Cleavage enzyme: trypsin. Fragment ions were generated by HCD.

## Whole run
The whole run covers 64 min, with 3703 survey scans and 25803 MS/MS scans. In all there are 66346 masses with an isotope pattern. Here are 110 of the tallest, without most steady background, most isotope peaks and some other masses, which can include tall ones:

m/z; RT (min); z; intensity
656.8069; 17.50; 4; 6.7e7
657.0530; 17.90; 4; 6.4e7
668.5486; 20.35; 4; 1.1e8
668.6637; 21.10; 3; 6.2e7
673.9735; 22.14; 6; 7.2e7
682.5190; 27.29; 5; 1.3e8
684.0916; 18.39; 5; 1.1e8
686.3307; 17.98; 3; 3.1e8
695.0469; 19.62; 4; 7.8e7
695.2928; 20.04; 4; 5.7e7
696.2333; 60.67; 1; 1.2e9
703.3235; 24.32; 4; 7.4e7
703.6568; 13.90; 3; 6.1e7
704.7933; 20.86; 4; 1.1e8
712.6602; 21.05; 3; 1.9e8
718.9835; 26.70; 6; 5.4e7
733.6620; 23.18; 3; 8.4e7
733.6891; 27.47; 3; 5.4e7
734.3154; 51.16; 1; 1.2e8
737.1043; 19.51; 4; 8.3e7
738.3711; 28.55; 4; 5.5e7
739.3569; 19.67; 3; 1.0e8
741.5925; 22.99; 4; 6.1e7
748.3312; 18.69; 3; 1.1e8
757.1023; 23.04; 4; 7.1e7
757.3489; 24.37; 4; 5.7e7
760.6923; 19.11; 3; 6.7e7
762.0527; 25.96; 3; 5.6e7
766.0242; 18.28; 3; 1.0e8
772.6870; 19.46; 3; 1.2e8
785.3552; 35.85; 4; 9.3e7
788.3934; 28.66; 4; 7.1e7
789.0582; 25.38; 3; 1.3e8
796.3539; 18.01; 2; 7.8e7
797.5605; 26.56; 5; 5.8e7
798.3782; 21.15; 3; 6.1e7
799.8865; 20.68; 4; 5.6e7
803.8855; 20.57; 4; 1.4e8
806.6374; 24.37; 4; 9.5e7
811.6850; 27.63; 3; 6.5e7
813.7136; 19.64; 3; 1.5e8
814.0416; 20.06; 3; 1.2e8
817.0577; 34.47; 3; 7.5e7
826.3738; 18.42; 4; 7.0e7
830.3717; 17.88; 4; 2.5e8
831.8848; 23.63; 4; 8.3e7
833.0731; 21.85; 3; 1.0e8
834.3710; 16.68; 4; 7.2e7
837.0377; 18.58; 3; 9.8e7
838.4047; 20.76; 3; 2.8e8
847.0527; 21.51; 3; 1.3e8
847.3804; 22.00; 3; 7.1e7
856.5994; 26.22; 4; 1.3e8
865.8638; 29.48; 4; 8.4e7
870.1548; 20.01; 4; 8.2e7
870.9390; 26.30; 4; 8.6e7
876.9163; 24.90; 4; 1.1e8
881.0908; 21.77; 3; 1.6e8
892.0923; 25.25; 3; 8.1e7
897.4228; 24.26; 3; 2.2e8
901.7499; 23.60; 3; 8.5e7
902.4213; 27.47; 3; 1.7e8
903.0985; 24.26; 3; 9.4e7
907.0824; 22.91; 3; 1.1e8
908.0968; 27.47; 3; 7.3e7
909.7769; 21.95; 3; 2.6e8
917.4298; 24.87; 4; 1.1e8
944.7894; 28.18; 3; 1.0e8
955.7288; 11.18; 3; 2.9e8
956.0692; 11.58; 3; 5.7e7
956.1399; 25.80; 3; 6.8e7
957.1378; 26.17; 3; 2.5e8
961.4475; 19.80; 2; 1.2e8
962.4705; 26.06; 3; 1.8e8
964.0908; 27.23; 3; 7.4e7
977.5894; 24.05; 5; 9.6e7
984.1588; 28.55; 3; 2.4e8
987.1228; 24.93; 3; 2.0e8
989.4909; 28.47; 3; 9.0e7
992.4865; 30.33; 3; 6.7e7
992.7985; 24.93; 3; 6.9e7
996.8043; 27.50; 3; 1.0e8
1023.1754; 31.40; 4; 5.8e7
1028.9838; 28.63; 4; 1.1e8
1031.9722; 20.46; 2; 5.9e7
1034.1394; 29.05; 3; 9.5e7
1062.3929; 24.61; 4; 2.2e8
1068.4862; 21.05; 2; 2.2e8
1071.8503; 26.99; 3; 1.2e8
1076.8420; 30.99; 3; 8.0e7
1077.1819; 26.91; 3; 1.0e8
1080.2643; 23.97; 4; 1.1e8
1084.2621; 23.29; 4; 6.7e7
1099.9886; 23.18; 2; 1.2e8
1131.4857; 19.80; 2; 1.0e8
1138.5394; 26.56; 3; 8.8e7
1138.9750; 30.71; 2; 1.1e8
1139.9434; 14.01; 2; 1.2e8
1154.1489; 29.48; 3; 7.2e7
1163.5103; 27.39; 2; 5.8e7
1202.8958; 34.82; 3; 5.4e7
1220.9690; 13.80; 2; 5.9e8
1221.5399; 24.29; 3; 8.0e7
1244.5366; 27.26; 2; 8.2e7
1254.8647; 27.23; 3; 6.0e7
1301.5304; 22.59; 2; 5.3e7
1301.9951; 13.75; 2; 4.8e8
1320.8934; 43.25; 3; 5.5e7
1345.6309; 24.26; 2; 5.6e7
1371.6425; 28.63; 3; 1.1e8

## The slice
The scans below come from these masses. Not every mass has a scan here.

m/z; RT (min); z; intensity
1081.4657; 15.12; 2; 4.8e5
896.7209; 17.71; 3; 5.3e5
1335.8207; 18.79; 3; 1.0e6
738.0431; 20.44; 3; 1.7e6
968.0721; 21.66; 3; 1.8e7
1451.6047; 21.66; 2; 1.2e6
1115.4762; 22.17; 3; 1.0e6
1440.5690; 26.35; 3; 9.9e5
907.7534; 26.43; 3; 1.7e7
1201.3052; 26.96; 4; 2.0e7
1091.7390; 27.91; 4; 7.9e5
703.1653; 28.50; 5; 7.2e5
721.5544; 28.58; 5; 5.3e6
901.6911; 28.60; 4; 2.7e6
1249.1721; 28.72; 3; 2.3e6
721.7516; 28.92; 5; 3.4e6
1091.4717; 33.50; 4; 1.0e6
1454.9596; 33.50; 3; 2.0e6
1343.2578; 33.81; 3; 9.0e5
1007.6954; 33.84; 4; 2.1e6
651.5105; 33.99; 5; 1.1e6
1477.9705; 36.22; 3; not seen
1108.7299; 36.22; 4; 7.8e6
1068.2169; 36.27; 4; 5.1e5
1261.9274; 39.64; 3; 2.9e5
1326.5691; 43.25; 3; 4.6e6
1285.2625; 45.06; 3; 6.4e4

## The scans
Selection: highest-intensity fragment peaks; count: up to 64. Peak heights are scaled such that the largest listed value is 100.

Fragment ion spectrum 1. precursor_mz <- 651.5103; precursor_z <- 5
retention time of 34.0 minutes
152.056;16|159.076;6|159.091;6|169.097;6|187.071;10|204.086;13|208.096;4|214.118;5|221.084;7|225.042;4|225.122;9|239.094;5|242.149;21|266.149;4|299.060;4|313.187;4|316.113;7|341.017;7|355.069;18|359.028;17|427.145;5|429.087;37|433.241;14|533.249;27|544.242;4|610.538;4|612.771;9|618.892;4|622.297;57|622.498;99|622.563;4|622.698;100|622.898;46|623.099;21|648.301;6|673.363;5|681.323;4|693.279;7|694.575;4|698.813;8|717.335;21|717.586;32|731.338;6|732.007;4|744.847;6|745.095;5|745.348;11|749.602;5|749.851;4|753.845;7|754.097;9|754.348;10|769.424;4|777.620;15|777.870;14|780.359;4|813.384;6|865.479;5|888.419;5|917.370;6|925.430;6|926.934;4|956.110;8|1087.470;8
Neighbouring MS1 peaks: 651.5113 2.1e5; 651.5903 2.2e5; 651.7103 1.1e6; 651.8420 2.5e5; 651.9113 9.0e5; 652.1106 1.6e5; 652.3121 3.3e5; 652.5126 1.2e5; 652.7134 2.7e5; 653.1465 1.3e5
Explained peaks: y4 at 533.249, y5 +C[Carbamidomethyl] at 693.279, y7 +SH at 917.370, y9 +GI at 1087.470, y9++ at 544.242, y10++ +H at 612.771
Best hit: LRIQGEEIVFHDLNLT[Phospho]AHGISHC[Carbamidomethyl]PTC[Carbamidomethyl]R (weak)

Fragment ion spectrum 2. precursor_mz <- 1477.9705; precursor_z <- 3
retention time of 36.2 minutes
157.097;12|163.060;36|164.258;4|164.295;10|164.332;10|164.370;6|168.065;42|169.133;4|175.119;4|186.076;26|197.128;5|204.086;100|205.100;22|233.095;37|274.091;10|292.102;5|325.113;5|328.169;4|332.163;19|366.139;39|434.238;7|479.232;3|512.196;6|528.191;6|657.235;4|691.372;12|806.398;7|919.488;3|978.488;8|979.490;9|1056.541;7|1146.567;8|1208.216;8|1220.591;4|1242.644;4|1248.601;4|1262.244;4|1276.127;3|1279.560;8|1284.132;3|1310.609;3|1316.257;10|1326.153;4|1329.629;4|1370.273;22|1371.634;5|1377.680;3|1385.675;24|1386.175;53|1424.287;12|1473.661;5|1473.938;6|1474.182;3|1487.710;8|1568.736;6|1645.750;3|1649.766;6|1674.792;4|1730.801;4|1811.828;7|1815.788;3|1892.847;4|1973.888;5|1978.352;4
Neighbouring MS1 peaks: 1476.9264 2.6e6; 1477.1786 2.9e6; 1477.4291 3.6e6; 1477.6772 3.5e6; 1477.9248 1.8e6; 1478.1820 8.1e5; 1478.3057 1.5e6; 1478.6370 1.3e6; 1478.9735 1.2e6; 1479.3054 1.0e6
Explained peaks: y1 +R at 175.119, y4 +TAS at 434.238, y6 +KE at 691.372, y8 +ID at 919.488, y9 +H at 1056.541, y11 +SV at 1242.644, b2 +TM at 233.095, b3 +V at 332.163, b4 +F at 479.232, b7 +PVM at 806.398, a2 at 205.100, HexNAc-2H2O at 168.065, HexNAc-H2O at 186.076, HexNAc at 204.086, HexHexNAc at 366.139, Hex2HexNAc at 528.191, Y0++ at 1284.132, Y1++ at 1385.675, int. PV-CO at 169.133, int. PV at 197.128, int. PVM at 328.169, Y1++ isotope at 1386.175
Best hit: TMVFPVMYLNESVHIDKETASR, glycosylated (about 1865 Da of glycan, composition uncertain) (strong)

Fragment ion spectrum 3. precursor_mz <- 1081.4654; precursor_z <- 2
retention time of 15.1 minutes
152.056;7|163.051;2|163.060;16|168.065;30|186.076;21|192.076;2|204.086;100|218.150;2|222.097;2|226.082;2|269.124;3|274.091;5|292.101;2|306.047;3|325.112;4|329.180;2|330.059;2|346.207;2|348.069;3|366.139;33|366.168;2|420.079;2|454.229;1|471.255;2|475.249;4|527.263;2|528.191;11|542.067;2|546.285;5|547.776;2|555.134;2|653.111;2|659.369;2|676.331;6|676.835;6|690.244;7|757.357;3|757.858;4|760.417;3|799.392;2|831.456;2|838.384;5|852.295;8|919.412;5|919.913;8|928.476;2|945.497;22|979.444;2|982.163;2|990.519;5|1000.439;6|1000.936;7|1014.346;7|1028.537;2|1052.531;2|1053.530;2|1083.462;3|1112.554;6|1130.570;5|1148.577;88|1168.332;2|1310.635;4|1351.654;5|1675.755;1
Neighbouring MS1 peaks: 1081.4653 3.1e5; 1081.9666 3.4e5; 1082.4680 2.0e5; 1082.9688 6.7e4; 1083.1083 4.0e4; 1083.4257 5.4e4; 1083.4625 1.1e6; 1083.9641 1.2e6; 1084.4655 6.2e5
Explained peaks: y2 +AK at 218.150, y3 +Q at 346.207, y4 +E at 475.249, y5 +A at 546.285, y6 +L at 659.369, y7 +T at 760.417, y8 +A at 831.456, b5 at 471.255, b8 +EQA at 799.392, y3-NH3 at 329.180, b3-H2O at 269.124, b5-NH3 at 454.229, HexNAc-2H2O at 168.065, HexNAc-H2O at 186.076, HexNAc at 204.086, HexHexNAc at 366.139, Hex2HexNAc at 528.191, Y2++ at 676.331, Y3++ at 757.357, Y4++ at 838.384, Y5++ at 919.412, Y0 at 945.497, Y1 at 1148.577, Y2 at 1351.654, Y4 at 1675.755, Y2++ isotope at 676.835, Y3++ isotope at 757.858, Y5++ isotope at 919.913
Best hit: NATLAEQAK with an N-glycan of about 1216 Da, composition not settled (strong)

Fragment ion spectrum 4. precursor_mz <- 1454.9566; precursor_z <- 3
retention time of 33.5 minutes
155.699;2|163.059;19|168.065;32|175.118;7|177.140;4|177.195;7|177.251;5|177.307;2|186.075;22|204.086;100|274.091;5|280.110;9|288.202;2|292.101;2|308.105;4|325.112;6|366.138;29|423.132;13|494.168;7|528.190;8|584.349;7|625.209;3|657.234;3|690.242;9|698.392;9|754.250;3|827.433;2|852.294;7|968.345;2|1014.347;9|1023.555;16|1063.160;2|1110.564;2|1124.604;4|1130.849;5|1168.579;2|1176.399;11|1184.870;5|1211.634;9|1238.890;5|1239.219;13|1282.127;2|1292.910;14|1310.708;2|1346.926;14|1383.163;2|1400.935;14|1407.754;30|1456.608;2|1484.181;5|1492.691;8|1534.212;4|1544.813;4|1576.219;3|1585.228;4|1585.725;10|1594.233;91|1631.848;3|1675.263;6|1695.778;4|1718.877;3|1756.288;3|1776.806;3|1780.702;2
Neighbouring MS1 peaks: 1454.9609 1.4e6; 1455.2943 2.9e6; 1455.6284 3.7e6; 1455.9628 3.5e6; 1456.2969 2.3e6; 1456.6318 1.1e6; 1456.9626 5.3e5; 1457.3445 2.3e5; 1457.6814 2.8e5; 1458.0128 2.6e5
Explained peaks: y1 +R at 175.118, y2 +I at 288.202, y5 +PAQ at 584.349, y6 +N at 698.392, y7 +E at 827.433, y9 +PV at 1023.555, y10 +T at 1124.604, y11 +S at 1211.634, y12 +V at 1310.708, y13 +P at 1407.754, y14 +H at 1544.813, y15 +S at 1631.848, y16 +S at 1718.877, b2 +C[Carbamidomethyl]F at 308.105, b3 +D at 423.132, b4 +A at 494.168, b5 +M at 625.209, b6 +E at 754.250, b8 +VD at 968.345, a2 at 280.110, HexNAc-2H2O at 168.065, HexNAc-H2O at 186.075, HexNAc at 204.086, HexHexNAc at 366.138, Hex2HexNAc at 528.190, Y1+++ at 1063.160, Y2+++ at 1130.849, Y3+++ at 1184.870, Y4+++ at 1238.890, Y5+++ at 1292.910, Y0++ at 1492.691, Y1++ at 1594.233, Y2++ at 1695.778, Y3++ at 1776.806, Y4+++ isotope at 1239.219
Best hit: C[Carbamidomethyl]FDAMEVDALNSSHPVSTPVENPAQIR carrying about 1378 Da of N-glycan of unsettled composition (strong)

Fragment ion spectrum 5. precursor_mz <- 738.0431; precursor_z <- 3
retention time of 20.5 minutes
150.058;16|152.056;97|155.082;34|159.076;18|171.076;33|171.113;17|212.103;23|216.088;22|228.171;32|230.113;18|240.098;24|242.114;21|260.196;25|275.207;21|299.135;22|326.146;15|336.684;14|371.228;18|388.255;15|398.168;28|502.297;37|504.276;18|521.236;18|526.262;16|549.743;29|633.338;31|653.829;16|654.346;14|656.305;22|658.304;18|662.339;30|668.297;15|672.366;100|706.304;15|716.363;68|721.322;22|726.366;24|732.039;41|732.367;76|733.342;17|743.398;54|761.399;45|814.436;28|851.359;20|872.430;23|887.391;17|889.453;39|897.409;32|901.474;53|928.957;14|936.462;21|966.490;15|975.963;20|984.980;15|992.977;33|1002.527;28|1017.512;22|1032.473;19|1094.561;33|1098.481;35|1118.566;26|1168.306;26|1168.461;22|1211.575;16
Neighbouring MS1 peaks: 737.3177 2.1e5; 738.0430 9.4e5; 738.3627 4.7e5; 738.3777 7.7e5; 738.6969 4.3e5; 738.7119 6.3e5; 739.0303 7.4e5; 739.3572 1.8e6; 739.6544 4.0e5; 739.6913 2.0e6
Explained peaks: y2 +LK at 260.196, y3 +Q at 388.255, y4 +N at 502.297, y5 +M at 633.338, y6 +Q at 761.399, y7 +Q at 889.453, y8 +Q at 1017.512, y9 +T at 1118.566, y20++ at 992.977, b2 +VK at 228.171, b12 at 966.490, b13 +Q at 1094.561, b15++ +TQ at 662.339, b16++ +Q at 726.366, y3-NH3 at 371.228, y7-NH3 at 872.430, b15-NH3++ at 653.829, precursor-H2O+++ at 732.039, precursor-NH3+++ at 732.367, int. GGP at 212.103, int. PGGGG at 326.146
Best hit: VKPTGGPGGGGTQTQQQMNQLK (strong)

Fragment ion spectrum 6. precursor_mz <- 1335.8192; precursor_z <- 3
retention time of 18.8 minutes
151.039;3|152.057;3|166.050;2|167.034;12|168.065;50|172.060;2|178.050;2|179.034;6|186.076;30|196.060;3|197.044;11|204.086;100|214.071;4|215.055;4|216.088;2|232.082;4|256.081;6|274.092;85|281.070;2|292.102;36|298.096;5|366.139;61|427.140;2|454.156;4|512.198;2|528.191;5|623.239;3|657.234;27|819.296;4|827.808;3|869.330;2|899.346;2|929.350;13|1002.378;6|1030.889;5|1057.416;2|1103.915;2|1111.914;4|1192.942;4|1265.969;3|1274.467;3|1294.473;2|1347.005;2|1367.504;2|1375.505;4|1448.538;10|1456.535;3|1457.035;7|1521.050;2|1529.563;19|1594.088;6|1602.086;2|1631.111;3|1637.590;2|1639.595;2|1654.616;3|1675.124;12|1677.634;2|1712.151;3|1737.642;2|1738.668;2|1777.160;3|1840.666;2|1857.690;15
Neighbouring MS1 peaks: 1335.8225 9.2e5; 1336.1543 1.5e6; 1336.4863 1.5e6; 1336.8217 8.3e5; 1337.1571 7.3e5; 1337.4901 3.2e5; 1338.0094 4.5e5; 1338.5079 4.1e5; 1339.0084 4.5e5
Explained peaks: y5 at 623.239, y7 +FE at 899.346, y9 +GT at 1057.416, b2 +C[Carbamidomethyl]H at 298.096, b3 +E at 427.140, b3++ at 214.071, HexNAc-2H2O at 168.065, HexNAc-H2O at 186.076, HexNAc at 204.086, NeuAc-H2O at 274.092, NeuAc at 292.102, HexHexNAc at 366.139, HexHexNAcFuc at 512.198, Hex2HexNAc at 528.191, HexHexNAcNeuAc at 657.234, Y0++ at 827.808, Y1++ at 929.350, Y1+Fuc++ at 1002.378, Y2++ at 1030.889, Y2+Fuc++ at 1103.915, Y3++ at 1111.914, Y4++ at 1192.942, Y0 at 1654.616, Y1 at 1857.690
Best hit: C[Carbamidomethyl]HEGN[Glycan:HexNAc4Hex5Fuc1NeuAc2]GTFEC[Carbamidomethyl]GAC[Carbamidomethyl]R (strong)

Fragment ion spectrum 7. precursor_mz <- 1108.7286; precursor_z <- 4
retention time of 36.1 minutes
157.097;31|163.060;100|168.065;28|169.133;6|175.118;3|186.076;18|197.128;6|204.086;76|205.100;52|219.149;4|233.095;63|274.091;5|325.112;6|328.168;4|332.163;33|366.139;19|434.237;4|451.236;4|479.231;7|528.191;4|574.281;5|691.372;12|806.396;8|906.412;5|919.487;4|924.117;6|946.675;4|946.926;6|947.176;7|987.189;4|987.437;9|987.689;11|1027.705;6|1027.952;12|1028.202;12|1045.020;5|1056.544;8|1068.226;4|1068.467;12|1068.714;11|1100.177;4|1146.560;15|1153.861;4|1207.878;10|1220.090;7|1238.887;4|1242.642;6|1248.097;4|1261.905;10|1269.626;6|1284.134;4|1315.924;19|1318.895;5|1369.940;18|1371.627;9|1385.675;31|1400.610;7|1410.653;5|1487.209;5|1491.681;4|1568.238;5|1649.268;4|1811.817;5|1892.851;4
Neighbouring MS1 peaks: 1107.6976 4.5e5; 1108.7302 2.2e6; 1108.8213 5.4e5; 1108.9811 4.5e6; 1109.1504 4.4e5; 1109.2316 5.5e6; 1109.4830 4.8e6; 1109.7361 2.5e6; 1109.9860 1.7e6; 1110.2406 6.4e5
Explained peaks: y1 +R at 175.118, y4 +TAS at 434.237, y6 +KE at 691.372, y8 +ID at 919.487, y9 +H at 1056.544, y11 +SV at 1242.642, y18++ at 1045.020, b2 +TM at 233.095, b3 +V at 332.163, b4 +F at 479.231, b7 +PVM at 806.396, y8-H2O++ at 451.236, a2 at 205.100, HexNAc-2H2O at 168.065, HexNAc-H2O at 186.076, HexNAc at 204.086, HexHexNAc at 366.139, Hex2HexNAc at 528.191, Y1+++ at 924.117, Y5+++ at 1153.861, Y0++ at 1284.134, Y1++ at 1385.675, Y2++ at 1487.209, Y3++ at 1568.238, Y4++ at 1649.268, int. PV-CO at 169.133, int. PV at 197.128, int. PVM at 328.168
Best hit: TMVFPVMYLN[Glycan:HexNAc2Hex9]ESVHIDKETASR (strong)

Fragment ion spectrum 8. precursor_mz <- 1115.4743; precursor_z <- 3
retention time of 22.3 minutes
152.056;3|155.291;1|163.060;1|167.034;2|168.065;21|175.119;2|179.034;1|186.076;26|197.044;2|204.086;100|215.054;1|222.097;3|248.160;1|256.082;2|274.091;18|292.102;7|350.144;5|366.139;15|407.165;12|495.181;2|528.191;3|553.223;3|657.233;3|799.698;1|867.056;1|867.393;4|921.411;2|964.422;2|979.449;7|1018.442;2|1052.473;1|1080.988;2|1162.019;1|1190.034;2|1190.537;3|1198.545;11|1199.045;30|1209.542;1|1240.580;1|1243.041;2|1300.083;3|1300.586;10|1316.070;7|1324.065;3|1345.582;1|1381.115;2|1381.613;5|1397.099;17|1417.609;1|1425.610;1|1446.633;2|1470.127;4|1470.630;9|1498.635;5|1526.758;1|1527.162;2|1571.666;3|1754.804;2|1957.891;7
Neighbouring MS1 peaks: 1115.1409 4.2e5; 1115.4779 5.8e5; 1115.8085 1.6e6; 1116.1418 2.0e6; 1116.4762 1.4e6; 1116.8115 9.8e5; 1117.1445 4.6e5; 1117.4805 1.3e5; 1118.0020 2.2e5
Explained peaks: no ion series assigned
Best hit: no reliable match

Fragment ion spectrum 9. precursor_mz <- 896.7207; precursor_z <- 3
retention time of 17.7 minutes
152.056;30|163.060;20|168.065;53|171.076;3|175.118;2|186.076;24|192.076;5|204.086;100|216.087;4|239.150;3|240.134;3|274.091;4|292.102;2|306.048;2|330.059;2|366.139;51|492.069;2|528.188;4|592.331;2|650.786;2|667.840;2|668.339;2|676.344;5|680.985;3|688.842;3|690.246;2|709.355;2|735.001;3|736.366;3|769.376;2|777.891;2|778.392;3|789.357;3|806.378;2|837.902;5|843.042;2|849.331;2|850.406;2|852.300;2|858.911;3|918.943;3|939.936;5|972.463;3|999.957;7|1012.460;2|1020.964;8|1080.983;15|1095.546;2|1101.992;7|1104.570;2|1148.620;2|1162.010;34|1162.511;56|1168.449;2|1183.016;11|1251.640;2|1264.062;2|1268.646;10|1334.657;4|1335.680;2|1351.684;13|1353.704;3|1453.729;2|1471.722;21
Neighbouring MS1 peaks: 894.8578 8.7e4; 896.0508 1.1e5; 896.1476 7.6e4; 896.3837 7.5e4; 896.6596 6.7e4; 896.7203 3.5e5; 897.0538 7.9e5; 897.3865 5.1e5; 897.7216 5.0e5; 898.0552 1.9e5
Explained peaks: y5 at 592.331, b7 at 806.378, HexNAc-2H2O at 168.065, HexNAc-H2O at 186.076, HexNAc at 204.086, HexHexNAc at 366.139, Hex2HexNAc at 528.188, Y1++ at 736.366, Y2++ at 837.902, Y3++ at 918.943, Y4++ at 999.957, Y5++ at 1080.983, Y0 at 1268.646, Y1 at 1471.722
Best hit: NTTFNVESTKK plus an N-glycan near 1419 Da; its composition is open (strong)

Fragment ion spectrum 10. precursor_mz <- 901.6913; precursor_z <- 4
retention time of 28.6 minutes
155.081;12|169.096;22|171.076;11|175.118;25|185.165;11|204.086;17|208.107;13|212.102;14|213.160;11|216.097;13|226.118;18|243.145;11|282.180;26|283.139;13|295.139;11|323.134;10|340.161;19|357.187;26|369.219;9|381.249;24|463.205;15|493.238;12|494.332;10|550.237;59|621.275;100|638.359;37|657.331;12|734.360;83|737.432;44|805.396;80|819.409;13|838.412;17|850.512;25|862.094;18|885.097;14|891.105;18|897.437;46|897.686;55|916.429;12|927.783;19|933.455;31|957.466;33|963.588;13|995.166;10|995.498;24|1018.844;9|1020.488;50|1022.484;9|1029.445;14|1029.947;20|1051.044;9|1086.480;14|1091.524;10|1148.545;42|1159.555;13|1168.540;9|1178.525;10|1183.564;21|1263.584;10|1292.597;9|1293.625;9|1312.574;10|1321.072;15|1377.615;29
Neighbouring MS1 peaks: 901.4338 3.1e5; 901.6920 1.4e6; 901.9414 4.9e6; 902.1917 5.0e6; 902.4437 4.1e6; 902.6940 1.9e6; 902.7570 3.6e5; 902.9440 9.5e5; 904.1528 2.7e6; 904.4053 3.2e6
Explained peaks: y1 +R at 175.118, y3 +C[Carbamidomethyl]Q at 463.205, y4 +S at 550.237, y5 +A at 621.275, y6 +L at 734.360, y7 +A at 805.396, y8 +Q at 933.455, y9 +S at 1020.488, y10 +A at 1091.524, y11 +G at 1148.545, y12 +D at 1263.584, y13 +N at 1377.615, y18++ at 1029.445, y21++ +GQI at 1178.525, y24++ +GNN at 1321.072, b2 +KN at 243.145, b3 +N at 357.187, b6 +PAI at 638.359, b7 +V at 737.432, b7++ at 369.219, b8 +I at 850.512, b9 +I at 963.588, b22+++ at 819.409, b23+++ +G at 838.412, b24+++ +A at 862.094, b25+++ +S at 891.105, b27+++ +QA at 957.466, b28+++ +L at 995.166, b29+++ +A at 1018.844, y8-NH3 at 916.429, y24-NH3++ at 1312.574, b2-NH3 at 226.118, b3-NH3 at 340.161, precursor-NH3++++ at 897.437, int. PA at 169.096, int. IV-CO at 185.165, int. NP at 212.102, int. IV at 213.160, int. SQ at 216.097, int. PAI at 282.180, int. NPA at 283.139, int. PAIV at 381.249, int. PAIVI at 494.332, precursor-NH3++++ isotope at 897.686, b28+++ isotope at 995.498, y18++ isotope at 1029.947
Best hit: KNNPAIVIIGNNGQIHYDHQNDGASQALASC[Carbamidomethyl]QR (very strong)

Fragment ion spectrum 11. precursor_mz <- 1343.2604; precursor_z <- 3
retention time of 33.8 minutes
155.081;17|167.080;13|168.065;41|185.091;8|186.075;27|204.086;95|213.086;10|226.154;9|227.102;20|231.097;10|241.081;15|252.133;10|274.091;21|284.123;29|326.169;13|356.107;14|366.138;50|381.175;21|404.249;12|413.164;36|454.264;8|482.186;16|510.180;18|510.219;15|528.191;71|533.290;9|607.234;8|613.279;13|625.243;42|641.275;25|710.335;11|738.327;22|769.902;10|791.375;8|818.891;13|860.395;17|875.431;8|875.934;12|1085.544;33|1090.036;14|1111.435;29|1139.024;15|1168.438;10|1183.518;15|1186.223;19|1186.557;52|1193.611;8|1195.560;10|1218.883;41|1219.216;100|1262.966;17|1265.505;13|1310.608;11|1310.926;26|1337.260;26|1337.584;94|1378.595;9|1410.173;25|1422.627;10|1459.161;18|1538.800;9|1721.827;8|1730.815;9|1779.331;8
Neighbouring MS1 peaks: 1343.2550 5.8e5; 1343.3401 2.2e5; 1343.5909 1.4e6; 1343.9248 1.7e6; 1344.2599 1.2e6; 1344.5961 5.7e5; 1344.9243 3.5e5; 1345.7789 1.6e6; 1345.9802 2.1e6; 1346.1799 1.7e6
Explained peaks: y4 at 404.249, y5 +E at 533.290, y7 +EE at 791.375, y10 +PKS[Phospho] at 1183.518, y14++ at 818.891, y15++ +L at 875.431, y20++ at 1139.024, y21++ +L at 1195.560, y26++ at 1459.161, y33+++ at 1218.883, b6 at 625.243, b10 at 1111.435, b12 +PG at 1265.505, y8-H3PO4 at 860.395, y10-H3PO4 at 1085.544, y14-H3PO4 at 1538.800, y14-H3PO4++ at 769.902, y20-H3PO4++ at 1090.036, y21-H2O++ at 1186.557, y26-H3PO4++ at 1410.173, b2-H2O at 241.081, b3-H2O at 356.107, b6-H2O at 607.234, a2 at 231.097, precursor-NH3+++ at 1337.584, int. PPG at 252.133, int. PGE at 284.123, int. DLP at 326.169, int. PPGE at 381.175, int. PGEE at 413.164, int. PEVK at 454.264, int. PPGEE at 510.219, int. PGEED at 528.191, int. PGEEDL at 641.275, y15++ isotope at 875.934, y33+++ isotope at 1219.216
Best hit: EEDPPGEEDLPGEEDLPGEEDLPEVKPKS[Phospho]EEEGSLK (strong)

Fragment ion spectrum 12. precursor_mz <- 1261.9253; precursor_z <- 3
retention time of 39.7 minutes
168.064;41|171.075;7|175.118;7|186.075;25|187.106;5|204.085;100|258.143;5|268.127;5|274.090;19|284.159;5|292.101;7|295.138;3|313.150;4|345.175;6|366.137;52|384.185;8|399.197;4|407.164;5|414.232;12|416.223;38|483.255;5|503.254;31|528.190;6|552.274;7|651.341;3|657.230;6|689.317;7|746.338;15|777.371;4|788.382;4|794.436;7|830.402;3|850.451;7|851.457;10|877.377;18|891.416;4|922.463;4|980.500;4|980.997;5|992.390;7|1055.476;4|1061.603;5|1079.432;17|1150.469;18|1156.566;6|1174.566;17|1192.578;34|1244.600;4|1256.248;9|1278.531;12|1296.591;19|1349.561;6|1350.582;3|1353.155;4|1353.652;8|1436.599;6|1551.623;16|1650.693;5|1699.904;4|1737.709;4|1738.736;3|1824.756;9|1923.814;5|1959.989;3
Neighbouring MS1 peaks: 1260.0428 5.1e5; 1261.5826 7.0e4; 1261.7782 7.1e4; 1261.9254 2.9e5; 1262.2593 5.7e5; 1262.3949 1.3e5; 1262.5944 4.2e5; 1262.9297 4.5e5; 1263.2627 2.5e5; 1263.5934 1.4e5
Explained peaks: y1 +R at 175.118, y4 +PGS at 416.223, y5 +S at 503.254, y7 +GE at 689.317, y8 +G at 746.338, y9 +M at 877.377, y11 +SD at 1079.432, y12 +A at 1150.469, y13 +Q at 1278.531, y14 +A at 1349.561, y15 +S at 1436.599, y16 +D at 1551.623, y17 +V at 1650.693, y18 +S at 1737.709, y19 +S at 1824.756, y20 +V at 1923.814, y27++ at 1296.591, b3 +SAV at 258.143, b4 +S at 345.175, b8 at 777.371, b9 +N at 891.416, b12 +TSI at 1192.578, b20 at 1959.989, y4-NH3 at 399.197, b12-H2O at 1174.566, precursor-NH3+++ at 1256.248, int. VS at 187.106, int. VSP at 284.159, int. PTN-H2O at 295.138, int. PTN at 313.150, int. PTNA at 384.185, int. PTNAV at 483.255
Best hit: SAVSPSTFNTSIPTNAVSVVSSVDSAQASDMGGESPGSR (very strong)

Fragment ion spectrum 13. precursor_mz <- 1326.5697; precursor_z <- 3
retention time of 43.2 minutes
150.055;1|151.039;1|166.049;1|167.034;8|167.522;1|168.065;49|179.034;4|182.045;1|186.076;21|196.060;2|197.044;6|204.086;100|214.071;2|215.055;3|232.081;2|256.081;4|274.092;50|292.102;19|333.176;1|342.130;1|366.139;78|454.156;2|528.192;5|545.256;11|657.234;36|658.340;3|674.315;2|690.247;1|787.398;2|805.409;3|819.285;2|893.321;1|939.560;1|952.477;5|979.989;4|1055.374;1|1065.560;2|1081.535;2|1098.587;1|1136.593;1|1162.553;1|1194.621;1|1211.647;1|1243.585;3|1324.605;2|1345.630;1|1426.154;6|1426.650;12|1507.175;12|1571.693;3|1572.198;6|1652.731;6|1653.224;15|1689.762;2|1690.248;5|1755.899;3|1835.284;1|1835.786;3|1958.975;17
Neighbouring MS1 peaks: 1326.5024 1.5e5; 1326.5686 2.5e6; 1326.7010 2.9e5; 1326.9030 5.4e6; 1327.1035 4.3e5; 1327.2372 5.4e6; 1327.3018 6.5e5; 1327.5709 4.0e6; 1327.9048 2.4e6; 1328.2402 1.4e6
Explained peaks: y3 +EGK at 333.176, y5 +PD at 545.256, y6 +L at 658.340, y7 +F at 805.409, y8 +F at 952.477, y9 +I at 1065.560, y10 +A at 1136.593, b11 at 1211.647, b7-NH3 at 674.315, b8-NH3 at 787.398, b10-NH3 at 1081.535, b11-NH3 at 1194.621, HexNAc-2H2O at 168.065, HexNAc-H2O at 186.076, HexNAc at 204.086, NeuAc-H2O at 274.092, NeuAc at 292.102, HexHexNAc at 366.139, Hex2HexNAc at 528.192, HexHexNAcNeuAc at 657.234, Y1++ at 979.989, Y3++ at 1162.553, Y4++ at 1243.585, Y5++ at 1324.605, Y0 at 1755.899, Y1 at 1958.975, int. PDE at 342.130
Best hit: YLGNATAIFFLPDEGK, glycosylated (about 2222 Da of glycan, composition uncertain) (strong)

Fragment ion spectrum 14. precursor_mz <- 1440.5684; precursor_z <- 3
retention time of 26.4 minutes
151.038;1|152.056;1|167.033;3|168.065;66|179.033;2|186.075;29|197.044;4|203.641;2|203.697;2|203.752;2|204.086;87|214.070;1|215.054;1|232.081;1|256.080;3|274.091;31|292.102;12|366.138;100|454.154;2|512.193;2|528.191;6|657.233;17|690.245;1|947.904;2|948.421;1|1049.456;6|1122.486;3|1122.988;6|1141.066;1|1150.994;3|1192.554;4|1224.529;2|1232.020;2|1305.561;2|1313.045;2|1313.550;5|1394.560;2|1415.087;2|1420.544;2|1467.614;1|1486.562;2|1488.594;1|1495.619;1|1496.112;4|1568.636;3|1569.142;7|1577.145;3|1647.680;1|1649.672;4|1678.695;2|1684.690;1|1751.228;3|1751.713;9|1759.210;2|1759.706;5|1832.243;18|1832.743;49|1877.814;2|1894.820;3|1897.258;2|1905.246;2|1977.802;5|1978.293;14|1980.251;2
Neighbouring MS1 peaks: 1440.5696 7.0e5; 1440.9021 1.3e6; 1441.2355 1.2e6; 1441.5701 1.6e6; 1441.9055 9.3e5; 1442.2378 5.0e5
Explained peaks: no ion series assigned
Best hit: not identified

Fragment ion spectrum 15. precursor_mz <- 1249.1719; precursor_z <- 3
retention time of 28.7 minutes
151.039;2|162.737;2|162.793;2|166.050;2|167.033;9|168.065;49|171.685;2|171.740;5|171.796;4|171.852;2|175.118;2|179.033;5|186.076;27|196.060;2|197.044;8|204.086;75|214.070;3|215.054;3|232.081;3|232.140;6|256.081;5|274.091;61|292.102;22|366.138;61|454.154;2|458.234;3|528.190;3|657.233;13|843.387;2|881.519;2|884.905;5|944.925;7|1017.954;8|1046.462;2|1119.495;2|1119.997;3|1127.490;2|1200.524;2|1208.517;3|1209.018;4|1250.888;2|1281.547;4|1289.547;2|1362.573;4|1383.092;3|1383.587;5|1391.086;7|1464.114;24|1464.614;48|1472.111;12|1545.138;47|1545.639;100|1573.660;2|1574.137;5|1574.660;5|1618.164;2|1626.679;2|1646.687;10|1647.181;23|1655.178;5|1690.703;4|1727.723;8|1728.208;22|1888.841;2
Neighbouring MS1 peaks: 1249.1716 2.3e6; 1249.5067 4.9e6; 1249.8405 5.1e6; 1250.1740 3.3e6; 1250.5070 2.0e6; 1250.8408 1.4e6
Explained peaks: y1 +R at 175.118, y2 +G at 232.140, y4 +PE at 458.234, HexNAc-2H2O at 168.065, HexNAc-H2O at 186.076, HexNAc at 204.086, NeuAc-H2O at 274.091, NeuAc at 292.102, HexHexNAc at 366.138, Hex2HexNAc at 528.190, HexHexNAcNeuAc at 657.233, Y0++ at 843.387, Y1++ at 944.925, Y1+Fuc++ at 1017.954, Y2++ at 1046.462, Y2+Fuc++ at 1119.495, Y3++ at 1127.490, Y4++ at 1208.517, Y5++ at 1289.547, Y1 at 1888.841, Y2+Fuc++ isotope at 1119.997, Y4++ isotope at 1209.018
Best hit: GFN[Glycan:HexNAc4Hex5Fuc1NeuAc1]FSTESMARPEGR (strong)

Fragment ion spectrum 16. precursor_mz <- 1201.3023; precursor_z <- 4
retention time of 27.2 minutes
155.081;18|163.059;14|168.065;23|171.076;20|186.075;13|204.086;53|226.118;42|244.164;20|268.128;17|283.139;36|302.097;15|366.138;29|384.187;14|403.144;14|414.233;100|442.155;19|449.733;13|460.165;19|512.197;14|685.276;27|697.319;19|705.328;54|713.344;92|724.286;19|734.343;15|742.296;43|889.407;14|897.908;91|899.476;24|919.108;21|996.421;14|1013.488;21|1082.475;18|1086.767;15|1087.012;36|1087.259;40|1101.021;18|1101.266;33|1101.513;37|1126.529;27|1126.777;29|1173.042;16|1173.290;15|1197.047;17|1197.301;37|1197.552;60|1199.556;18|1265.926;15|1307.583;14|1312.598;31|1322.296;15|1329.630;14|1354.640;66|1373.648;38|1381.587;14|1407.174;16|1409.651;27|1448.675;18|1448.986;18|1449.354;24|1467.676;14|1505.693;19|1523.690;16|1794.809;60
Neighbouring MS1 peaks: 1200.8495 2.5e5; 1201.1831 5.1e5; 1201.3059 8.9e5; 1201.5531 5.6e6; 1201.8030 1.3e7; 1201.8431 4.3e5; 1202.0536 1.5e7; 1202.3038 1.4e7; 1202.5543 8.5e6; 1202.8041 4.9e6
Explained peaks: y23++ at 1467.676, b11 at 1409.651
Best hit: C[Carbamidomethyl]FC[Carbamidomethyl]VEC[Carbamidomethyl]LEVLVGTGTAAEAKLQEPWSC[Carbamidomethyl]YM[Oxidation]C[Carbamidomethyl]LPQRC[Carbamidomethyl]HGVLR with an M+1 precursor (very weak) or C[Carbamidomethyl]FC[Carbamidomethyl]VEC[Carbamidomethyl]LEVLVGTGTAAEAKLQEP[Oxidation]WSC[Carbamidomethyl]YMC[Carbamidomethyl]LPQRC[Carbamidomethyl]HGVLR with an M+1 precursor (very weak) or C[Carbamidomethyl]FC[Carbamidomethyl]VEC[Carbamidomethyl]LEVLVGTGTAAEAKLQEPWSC[Carbamidomethyl]YMC[Carbamidomethyl]LP[Oxidation]QRC[Carbamidomethyl]HGVLR with an M+1 precursor (very weak)
The peaks do not settle the modification site.

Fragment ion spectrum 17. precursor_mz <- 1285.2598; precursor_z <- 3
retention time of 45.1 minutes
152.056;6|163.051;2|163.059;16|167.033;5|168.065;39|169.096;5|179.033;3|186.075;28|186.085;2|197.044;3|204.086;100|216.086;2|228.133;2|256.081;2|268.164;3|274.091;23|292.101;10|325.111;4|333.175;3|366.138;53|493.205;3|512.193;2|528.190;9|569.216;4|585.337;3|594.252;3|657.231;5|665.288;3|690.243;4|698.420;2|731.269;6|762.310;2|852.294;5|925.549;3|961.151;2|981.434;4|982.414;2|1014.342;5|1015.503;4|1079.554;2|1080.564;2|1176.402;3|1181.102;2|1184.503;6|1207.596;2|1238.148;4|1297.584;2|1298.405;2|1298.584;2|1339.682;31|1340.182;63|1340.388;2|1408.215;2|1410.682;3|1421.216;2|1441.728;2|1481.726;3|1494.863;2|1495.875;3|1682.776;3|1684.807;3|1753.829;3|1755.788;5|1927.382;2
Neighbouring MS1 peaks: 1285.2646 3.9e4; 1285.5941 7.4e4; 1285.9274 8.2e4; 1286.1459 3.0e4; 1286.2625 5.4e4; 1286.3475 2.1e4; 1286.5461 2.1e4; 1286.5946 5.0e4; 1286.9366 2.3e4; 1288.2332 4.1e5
Explained peaks: y3 +GEK at 333.175, y4 +C[Carbamidomethyl] at 493.205, y5 +T at 594.252, y6 +A at 665.288, y9 +TTN at 981.434, y11 +LI at 1207.596, y21++ at 1079.554, b6 at 585.337, b7 +L at 698.420, b9 +NL at 925.549, b15 at 1494.863, y7-NH3 at 762.310, HexNAc-2H2O at 168.065, HexNAc-H2O at 186.075, HexNAc at 204.086, HexHexNAc at 366.138, Hex2HexNAc at 528.190, Y2+++ at 961.151, Y0++ at 1238.148, Y1++ at 1339.682, precursor++ at 1927.382, int. PA at 169.096, int. NA at 186.085, int. LN at 228.133, int. PAV at 268.164, Y1++ isotope at 1340.182, b15 isotope at 1495.875
Best hit: GLFPAVLNLASNALITTNATC[Carbamidomethyl]GEK carrying about 1378 Da of N-glycan of unsettled composition (strong)

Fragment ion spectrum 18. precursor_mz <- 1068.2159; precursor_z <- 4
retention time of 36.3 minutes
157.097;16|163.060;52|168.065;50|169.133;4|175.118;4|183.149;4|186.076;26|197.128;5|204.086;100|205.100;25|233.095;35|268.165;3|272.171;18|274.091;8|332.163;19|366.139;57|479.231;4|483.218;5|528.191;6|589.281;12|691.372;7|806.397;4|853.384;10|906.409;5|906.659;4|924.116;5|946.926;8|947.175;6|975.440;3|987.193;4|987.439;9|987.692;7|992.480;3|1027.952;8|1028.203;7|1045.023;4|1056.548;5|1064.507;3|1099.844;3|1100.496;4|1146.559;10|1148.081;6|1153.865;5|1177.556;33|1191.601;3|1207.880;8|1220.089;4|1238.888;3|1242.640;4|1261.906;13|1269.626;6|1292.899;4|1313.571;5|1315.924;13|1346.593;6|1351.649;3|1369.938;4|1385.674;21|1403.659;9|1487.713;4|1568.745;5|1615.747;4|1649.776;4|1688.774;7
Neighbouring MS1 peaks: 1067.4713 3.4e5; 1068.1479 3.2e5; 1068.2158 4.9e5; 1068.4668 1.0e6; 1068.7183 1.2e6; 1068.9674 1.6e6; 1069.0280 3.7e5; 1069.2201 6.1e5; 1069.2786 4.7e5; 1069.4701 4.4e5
Explained peaks: y1 +R at 175.118, y6 at 691.372, y9 +HID at 1056.548, y11 +SV at 1242.640, y18++ at 1045.023, b2 +TM at 233.095, b3 +V at 332.163, b4 +F at 479.231, b7 +PVM at 806.397, a2 at 205.100, HexNAc-2H2O at 168.065, HexNAc-H2O at 186.076, HexNAc at 204.086, HexHexNAc at 366.139, Hex2HexNAc at 528.191, Y1+++ at 924.116, Y4+++ at 1099.844, Y5+++ at 1153.865, Y1++ at 1385.674, int. PV-CO at 169.133, int. PV at 197.128
Best hit: TMVFPVMYLNESVHIDKETASR with an N-glycan of about 1703 Da, composition not settled (strong)

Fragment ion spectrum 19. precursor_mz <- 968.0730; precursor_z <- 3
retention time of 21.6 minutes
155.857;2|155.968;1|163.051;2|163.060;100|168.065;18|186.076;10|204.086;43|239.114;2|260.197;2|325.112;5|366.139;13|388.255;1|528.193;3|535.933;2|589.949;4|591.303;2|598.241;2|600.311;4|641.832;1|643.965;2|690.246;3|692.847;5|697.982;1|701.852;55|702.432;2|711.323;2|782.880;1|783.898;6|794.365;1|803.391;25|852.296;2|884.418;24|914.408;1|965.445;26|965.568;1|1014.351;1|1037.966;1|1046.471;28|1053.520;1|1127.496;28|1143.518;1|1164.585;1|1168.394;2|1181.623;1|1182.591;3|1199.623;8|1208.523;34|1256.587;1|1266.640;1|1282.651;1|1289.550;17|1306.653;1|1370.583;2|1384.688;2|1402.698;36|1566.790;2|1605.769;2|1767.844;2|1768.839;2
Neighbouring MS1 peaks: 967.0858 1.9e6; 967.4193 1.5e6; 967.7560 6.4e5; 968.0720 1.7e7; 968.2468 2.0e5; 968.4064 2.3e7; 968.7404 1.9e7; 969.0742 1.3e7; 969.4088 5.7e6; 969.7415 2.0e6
Explained peaks: y2 +LK at 260.197, y3 +Q at 388.255, b2 +HT at 239.114, b5 +NMN at 598.241, b6 +L at 711.323, b9 +TQL at 1053.520, b7-H2O at 794.365, HexNAc-2H2O at 168.065, HexNAc-H2O at 186.076, HexNAc at 204.086, HexHexNAc at 366.139, Hex2HexNAc at 528.193, Y2+++ at 535.933, Y3+++ at 589.949, Y0++ at 600.311, Y4+++ at 643.965, Y5+++ at 697.982, Y1++ at 701.852, Y2++ at 803.391, Y3++ at 884.418, Y4++ at 965.445, Y5++ at 1046.471, Y0 at 1199.623, Y1 at 1402.698, Y2 at 1605.769, Y3 at 1767.844, Y3 isotope at 1768.839
Best hit: HTNMN[Glycan:HexNAc2Hex8]LTQLK (strong)

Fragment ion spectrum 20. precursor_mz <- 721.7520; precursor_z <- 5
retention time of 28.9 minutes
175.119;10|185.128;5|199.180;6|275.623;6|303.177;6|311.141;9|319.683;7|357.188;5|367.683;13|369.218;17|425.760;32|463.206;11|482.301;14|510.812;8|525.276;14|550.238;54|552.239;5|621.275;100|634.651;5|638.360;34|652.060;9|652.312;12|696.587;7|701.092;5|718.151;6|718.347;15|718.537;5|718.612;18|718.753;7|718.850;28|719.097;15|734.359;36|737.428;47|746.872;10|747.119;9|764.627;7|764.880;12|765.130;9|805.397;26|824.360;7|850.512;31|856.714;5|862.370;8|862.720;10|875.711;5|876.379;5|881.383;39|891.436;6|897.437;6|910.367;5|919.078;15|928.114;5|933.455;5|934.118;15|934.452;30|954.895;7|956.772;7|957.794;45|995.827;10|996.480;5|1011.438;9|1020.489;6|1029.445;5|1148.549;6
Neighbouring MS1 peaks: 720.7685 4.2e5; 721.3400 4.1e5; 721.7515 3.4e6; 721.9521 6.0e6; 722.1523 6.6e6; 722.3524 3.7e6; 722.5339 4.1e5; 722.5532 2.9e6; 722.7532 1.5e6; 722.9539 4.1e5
Relative to scan 10, this peptide measures about 0.99 Da heavier. Recurring here: scan 10's y4, y5, y6, y7, y8, y9, y11 and y18++. Shifted by that mass, divided by the ion's charge: that scan's b25+++ to 891.436, b27+++ to 957.794.
Explained peaks: y1 +R at 175.119, y2 +Q at 303.177, y3 +C[Carbamidomethyl] at 463.206, y4 +S at 550.238, y4++ at 275.623, y5 +A at 621.275, y5++ at 311.141, y6 +L at 734.359, y6++ at 367.683, y7 +A at 805.397, y8 +Q at 933.455, y9 +S at 1020.489, y11 +GA at 1148.549, y18++ at 1029.445, y22+++ at 824.360, y23+++ +N at 862.370, y24+++ +G at 881.383, y25+++ +I at 919.078, y26+++ +I at 956.772, b3 +KNN at 357.188, b5 +PA at 525.276, b6 +I at 638.360, b6++ at 319.683, b7 +V at 737.428, b7++ at 369.218, b8 +I at 850.512, b8++ at 425.760, b9++ +I at 482.301, b10++ +G at 510.812, b25+++ at 891.436, b26+++ +Q at 934.118, b27+++ +A at 957.794, precursor-H2O^5 at 718.151, precursor-NH3^5 at 718.347, int. AI at 185.128, b26+++ isotope at 934.452
Best hit: KNNPAIVIIGNN[Deamidated]GQIHYDHQNDGASQALASC[Carbamidomethyl]QR (moderate) or KNNPAIVIIGN[Deamidated]NGQIHYDHQNDGASQALASC[Carbamidomethyl]QR (very weak)
The peaks do not settle the modification site.

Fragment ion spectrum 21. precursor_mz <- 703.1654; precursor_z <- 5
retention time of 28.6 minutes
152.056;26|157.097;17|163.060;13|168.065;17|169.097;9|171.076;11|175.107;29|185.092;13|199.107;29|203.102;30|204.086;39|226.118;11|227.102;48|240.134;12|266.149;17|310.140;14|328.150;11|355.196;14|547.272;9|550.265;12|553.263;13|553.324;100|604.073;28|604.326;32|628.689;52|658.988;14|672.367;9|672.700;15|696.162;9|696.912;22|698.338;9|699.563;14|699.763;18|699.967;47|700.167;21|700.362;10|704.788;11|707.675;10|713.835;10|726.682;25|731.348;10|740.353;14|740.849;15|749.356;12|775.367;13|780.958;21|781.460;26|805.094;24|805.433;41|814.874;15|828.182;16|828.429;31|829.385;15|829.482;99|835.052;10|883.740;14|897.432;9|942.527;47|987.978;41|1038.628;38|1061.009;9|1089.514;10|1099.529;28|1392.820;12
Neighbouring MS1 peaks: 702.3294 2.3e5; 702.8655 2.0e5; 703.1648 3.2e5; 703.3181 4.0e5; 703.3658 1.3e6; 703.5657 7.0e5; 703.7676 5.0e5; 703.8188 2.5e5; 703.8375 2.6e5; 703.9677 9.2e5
Explained peaks: y9 at 1038.628, y12 +PEK at 1392.820, y12++ at 696.912, y14++ +PA at 780.958, y15++ +P at 829.482, y15+++ at 553.324, y17++ +PE at 942.527, y17+++ at 628.689, y18+++ +M at 672.367, y22+++ at 805.094, b2 +TT at 203.102, b5 +SEK at 547.272, b10 at 1099.529, b10++ at 550.265, b13++ +PET at 713.835, b14++ +A at 749.356, b15++ +M at 814.874, b2-H2O at 185.092, b14-H2O++ at 740.353, a2 at 175.107, precursor-H2O^5 at 699.563, precursor-NH3^5 at 699.763, int. PA at 169.097, int. TP at 199.107, int. PE at 227.102, int. PPA at 266.149, int. TPE-H2O at 310.140, int. TPE at 328.150, int. EKP at 355.196, int. PPEQT at 553.263, y18+++ isotope at 672.700, precursor-NH3^5 isotope at 699.967, precursor-NH3^5 2nd isotope at 700.167, precursor-NH3^5 3rd isotope at 700.362, b14-H2O++ isotope at 740.849, y14++ isotope at 781.460, y22+++ isotope at 805.433
Best hit: TTSEKPPEQTPETAMPEPPAPEKPSLLRPVEK (strong)

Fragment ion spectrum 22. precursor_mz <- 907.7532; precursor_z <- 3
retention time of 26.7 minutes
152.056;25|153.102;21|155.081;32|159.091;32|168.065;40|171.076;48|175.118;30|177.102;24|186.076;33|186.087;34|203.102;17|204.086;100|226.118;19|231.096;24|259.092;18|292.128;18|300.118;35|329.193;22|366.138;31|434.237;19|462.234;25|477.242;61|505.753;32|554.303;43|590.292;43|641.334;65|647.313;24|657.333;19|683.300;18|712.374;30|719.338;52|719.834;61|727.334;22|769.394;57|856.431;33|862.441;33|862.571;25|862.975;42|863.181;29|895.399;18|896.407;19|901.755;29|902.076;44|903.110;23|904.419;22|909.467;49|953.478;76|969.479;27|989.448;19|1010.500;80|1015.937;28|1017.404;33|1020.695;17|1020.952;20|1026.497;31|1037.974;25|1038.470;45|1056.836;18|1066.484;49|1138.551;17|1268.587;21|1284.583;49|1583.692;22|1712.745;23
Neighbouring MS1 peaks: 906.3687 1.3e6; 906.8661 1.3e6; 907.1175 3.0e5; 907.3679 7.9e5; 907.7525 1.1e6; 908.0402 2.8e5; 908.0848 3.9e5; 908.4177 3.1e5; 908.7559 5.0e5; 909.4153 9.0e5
Explained peaks: no ion series assigned
Best hit: unknown

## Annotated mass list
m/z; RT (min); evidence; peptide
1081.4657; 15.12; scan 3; NATLAEQAK, glycosylated (about 1216 Da of glycan, composition uncertain)
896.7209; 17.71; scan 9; NTTFNVESTKK carrying about 1419 Da of N-glycan of unsettled composition
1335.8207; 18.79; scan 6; C[Carbamidomethyl]HEGN[Glycan:HexNAc4Hex5Fuc1NeuAc2]GTFEC[Carbamidomethyl]GAC[Carbamidomethyl]R
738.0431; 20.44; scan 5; VKPTGGPGGGGTQTQQQMNQLK
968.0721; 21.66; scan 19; HTNMN[Glycan:HexNAc2Hex8]LTQLK
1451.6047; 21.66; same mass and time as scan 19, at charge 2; HTNMN[Glycan:HexNAc2Hex8]LTQLK
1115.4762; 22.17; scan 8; unknown
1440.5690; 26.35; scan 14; unknown
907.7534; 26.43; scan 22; unknown
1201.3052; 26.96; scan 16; C[Carbamidomethyl]FC[Carbamidomethyl]VEC[Carbamidomethyl]LEVLVGTGTAAEAKLQEPWSC[Carbamidomethyl]YM[Oxidation]C[Carbamidomethyl]LPQRC[Carbamidomethyl]HGVLR with an M+1 precursor (only a guess)
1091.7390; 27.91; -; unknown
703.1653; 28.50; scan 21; TTSEKPPEQTPETAMPEPPAPEKPSLLRPVEK
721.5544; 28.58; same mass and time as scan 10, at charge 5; KNNPAIVIIGNNGQIHYDHQNDGASQALASC[Carbamidomethyl]QR
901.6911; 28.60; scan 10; KNNPAIVIIGNNGQIHYDHQNDGASQALASC[Carbamidomethyl]QR
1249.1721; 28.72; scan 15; GFN[Glycan:HexNAc4Hex5Fuc1NeuAc1]FSTESMARPEGR
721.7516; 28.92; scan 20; KNNPAIVIIGNN[Deamidated]GQIHYDHQNDGASQALASC[Carbamidomethyl]QR (site uncertain)
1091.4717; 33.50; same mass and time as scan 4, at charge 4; C[Carbamidomethyl]FDAMEVDALNSSHPVSTPVENPAQIR plus an N-glycan near 1378 Da; its composition is open
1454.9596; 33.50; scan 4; C[Carbamidomethyl]FDAMEVDALNSSHPVSTPVENPAQIR with an N-glycan of about 1378 Da, composition not settled
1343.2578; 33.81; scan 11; EEDPPGEEDLPGEEDLPGEEDLPEVKPKS[Phospho]EEEGSLK
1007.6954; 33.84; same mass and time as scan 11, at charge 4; EEDPPGEEDLPGEEDLPGEEDLPEVKPKS[Phospho]EEEGSLK
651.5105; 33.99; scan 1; LRIQGEEIVFHDLNLT[Phospho]AHGISHC[Carbamidomethyl]PTC[Carbamidomethyl]R (uncertain)
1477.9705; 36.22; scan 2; TMVFPVMYLNESVHIDKETASR, glycosylated (about 1865 Da of glycan, composition uncertain)
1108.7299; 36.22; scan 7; TMVFPVMYLN[Glycan:HexNAc2Hex9]ESVHIDKETASR
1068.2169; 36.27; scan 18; TMVFPVMYLNESVHIDKETASR, glycosylated (about 1703 Da of glycan, composition uncertain)
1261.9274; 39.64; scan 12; SAVSPSTFNTSIPTNAVSVVSSVDSAQASDMGGESPGSR
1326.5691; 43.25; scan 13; YLGNATAIFFLPDEGK with an N-glycan of about 2222 Da, composition not settled
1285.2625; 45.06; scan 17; GLFPAVLNLASNALITTNATC[Carbamidomethyl]GEK with an N-glycan of about 1378 Da, composition not settled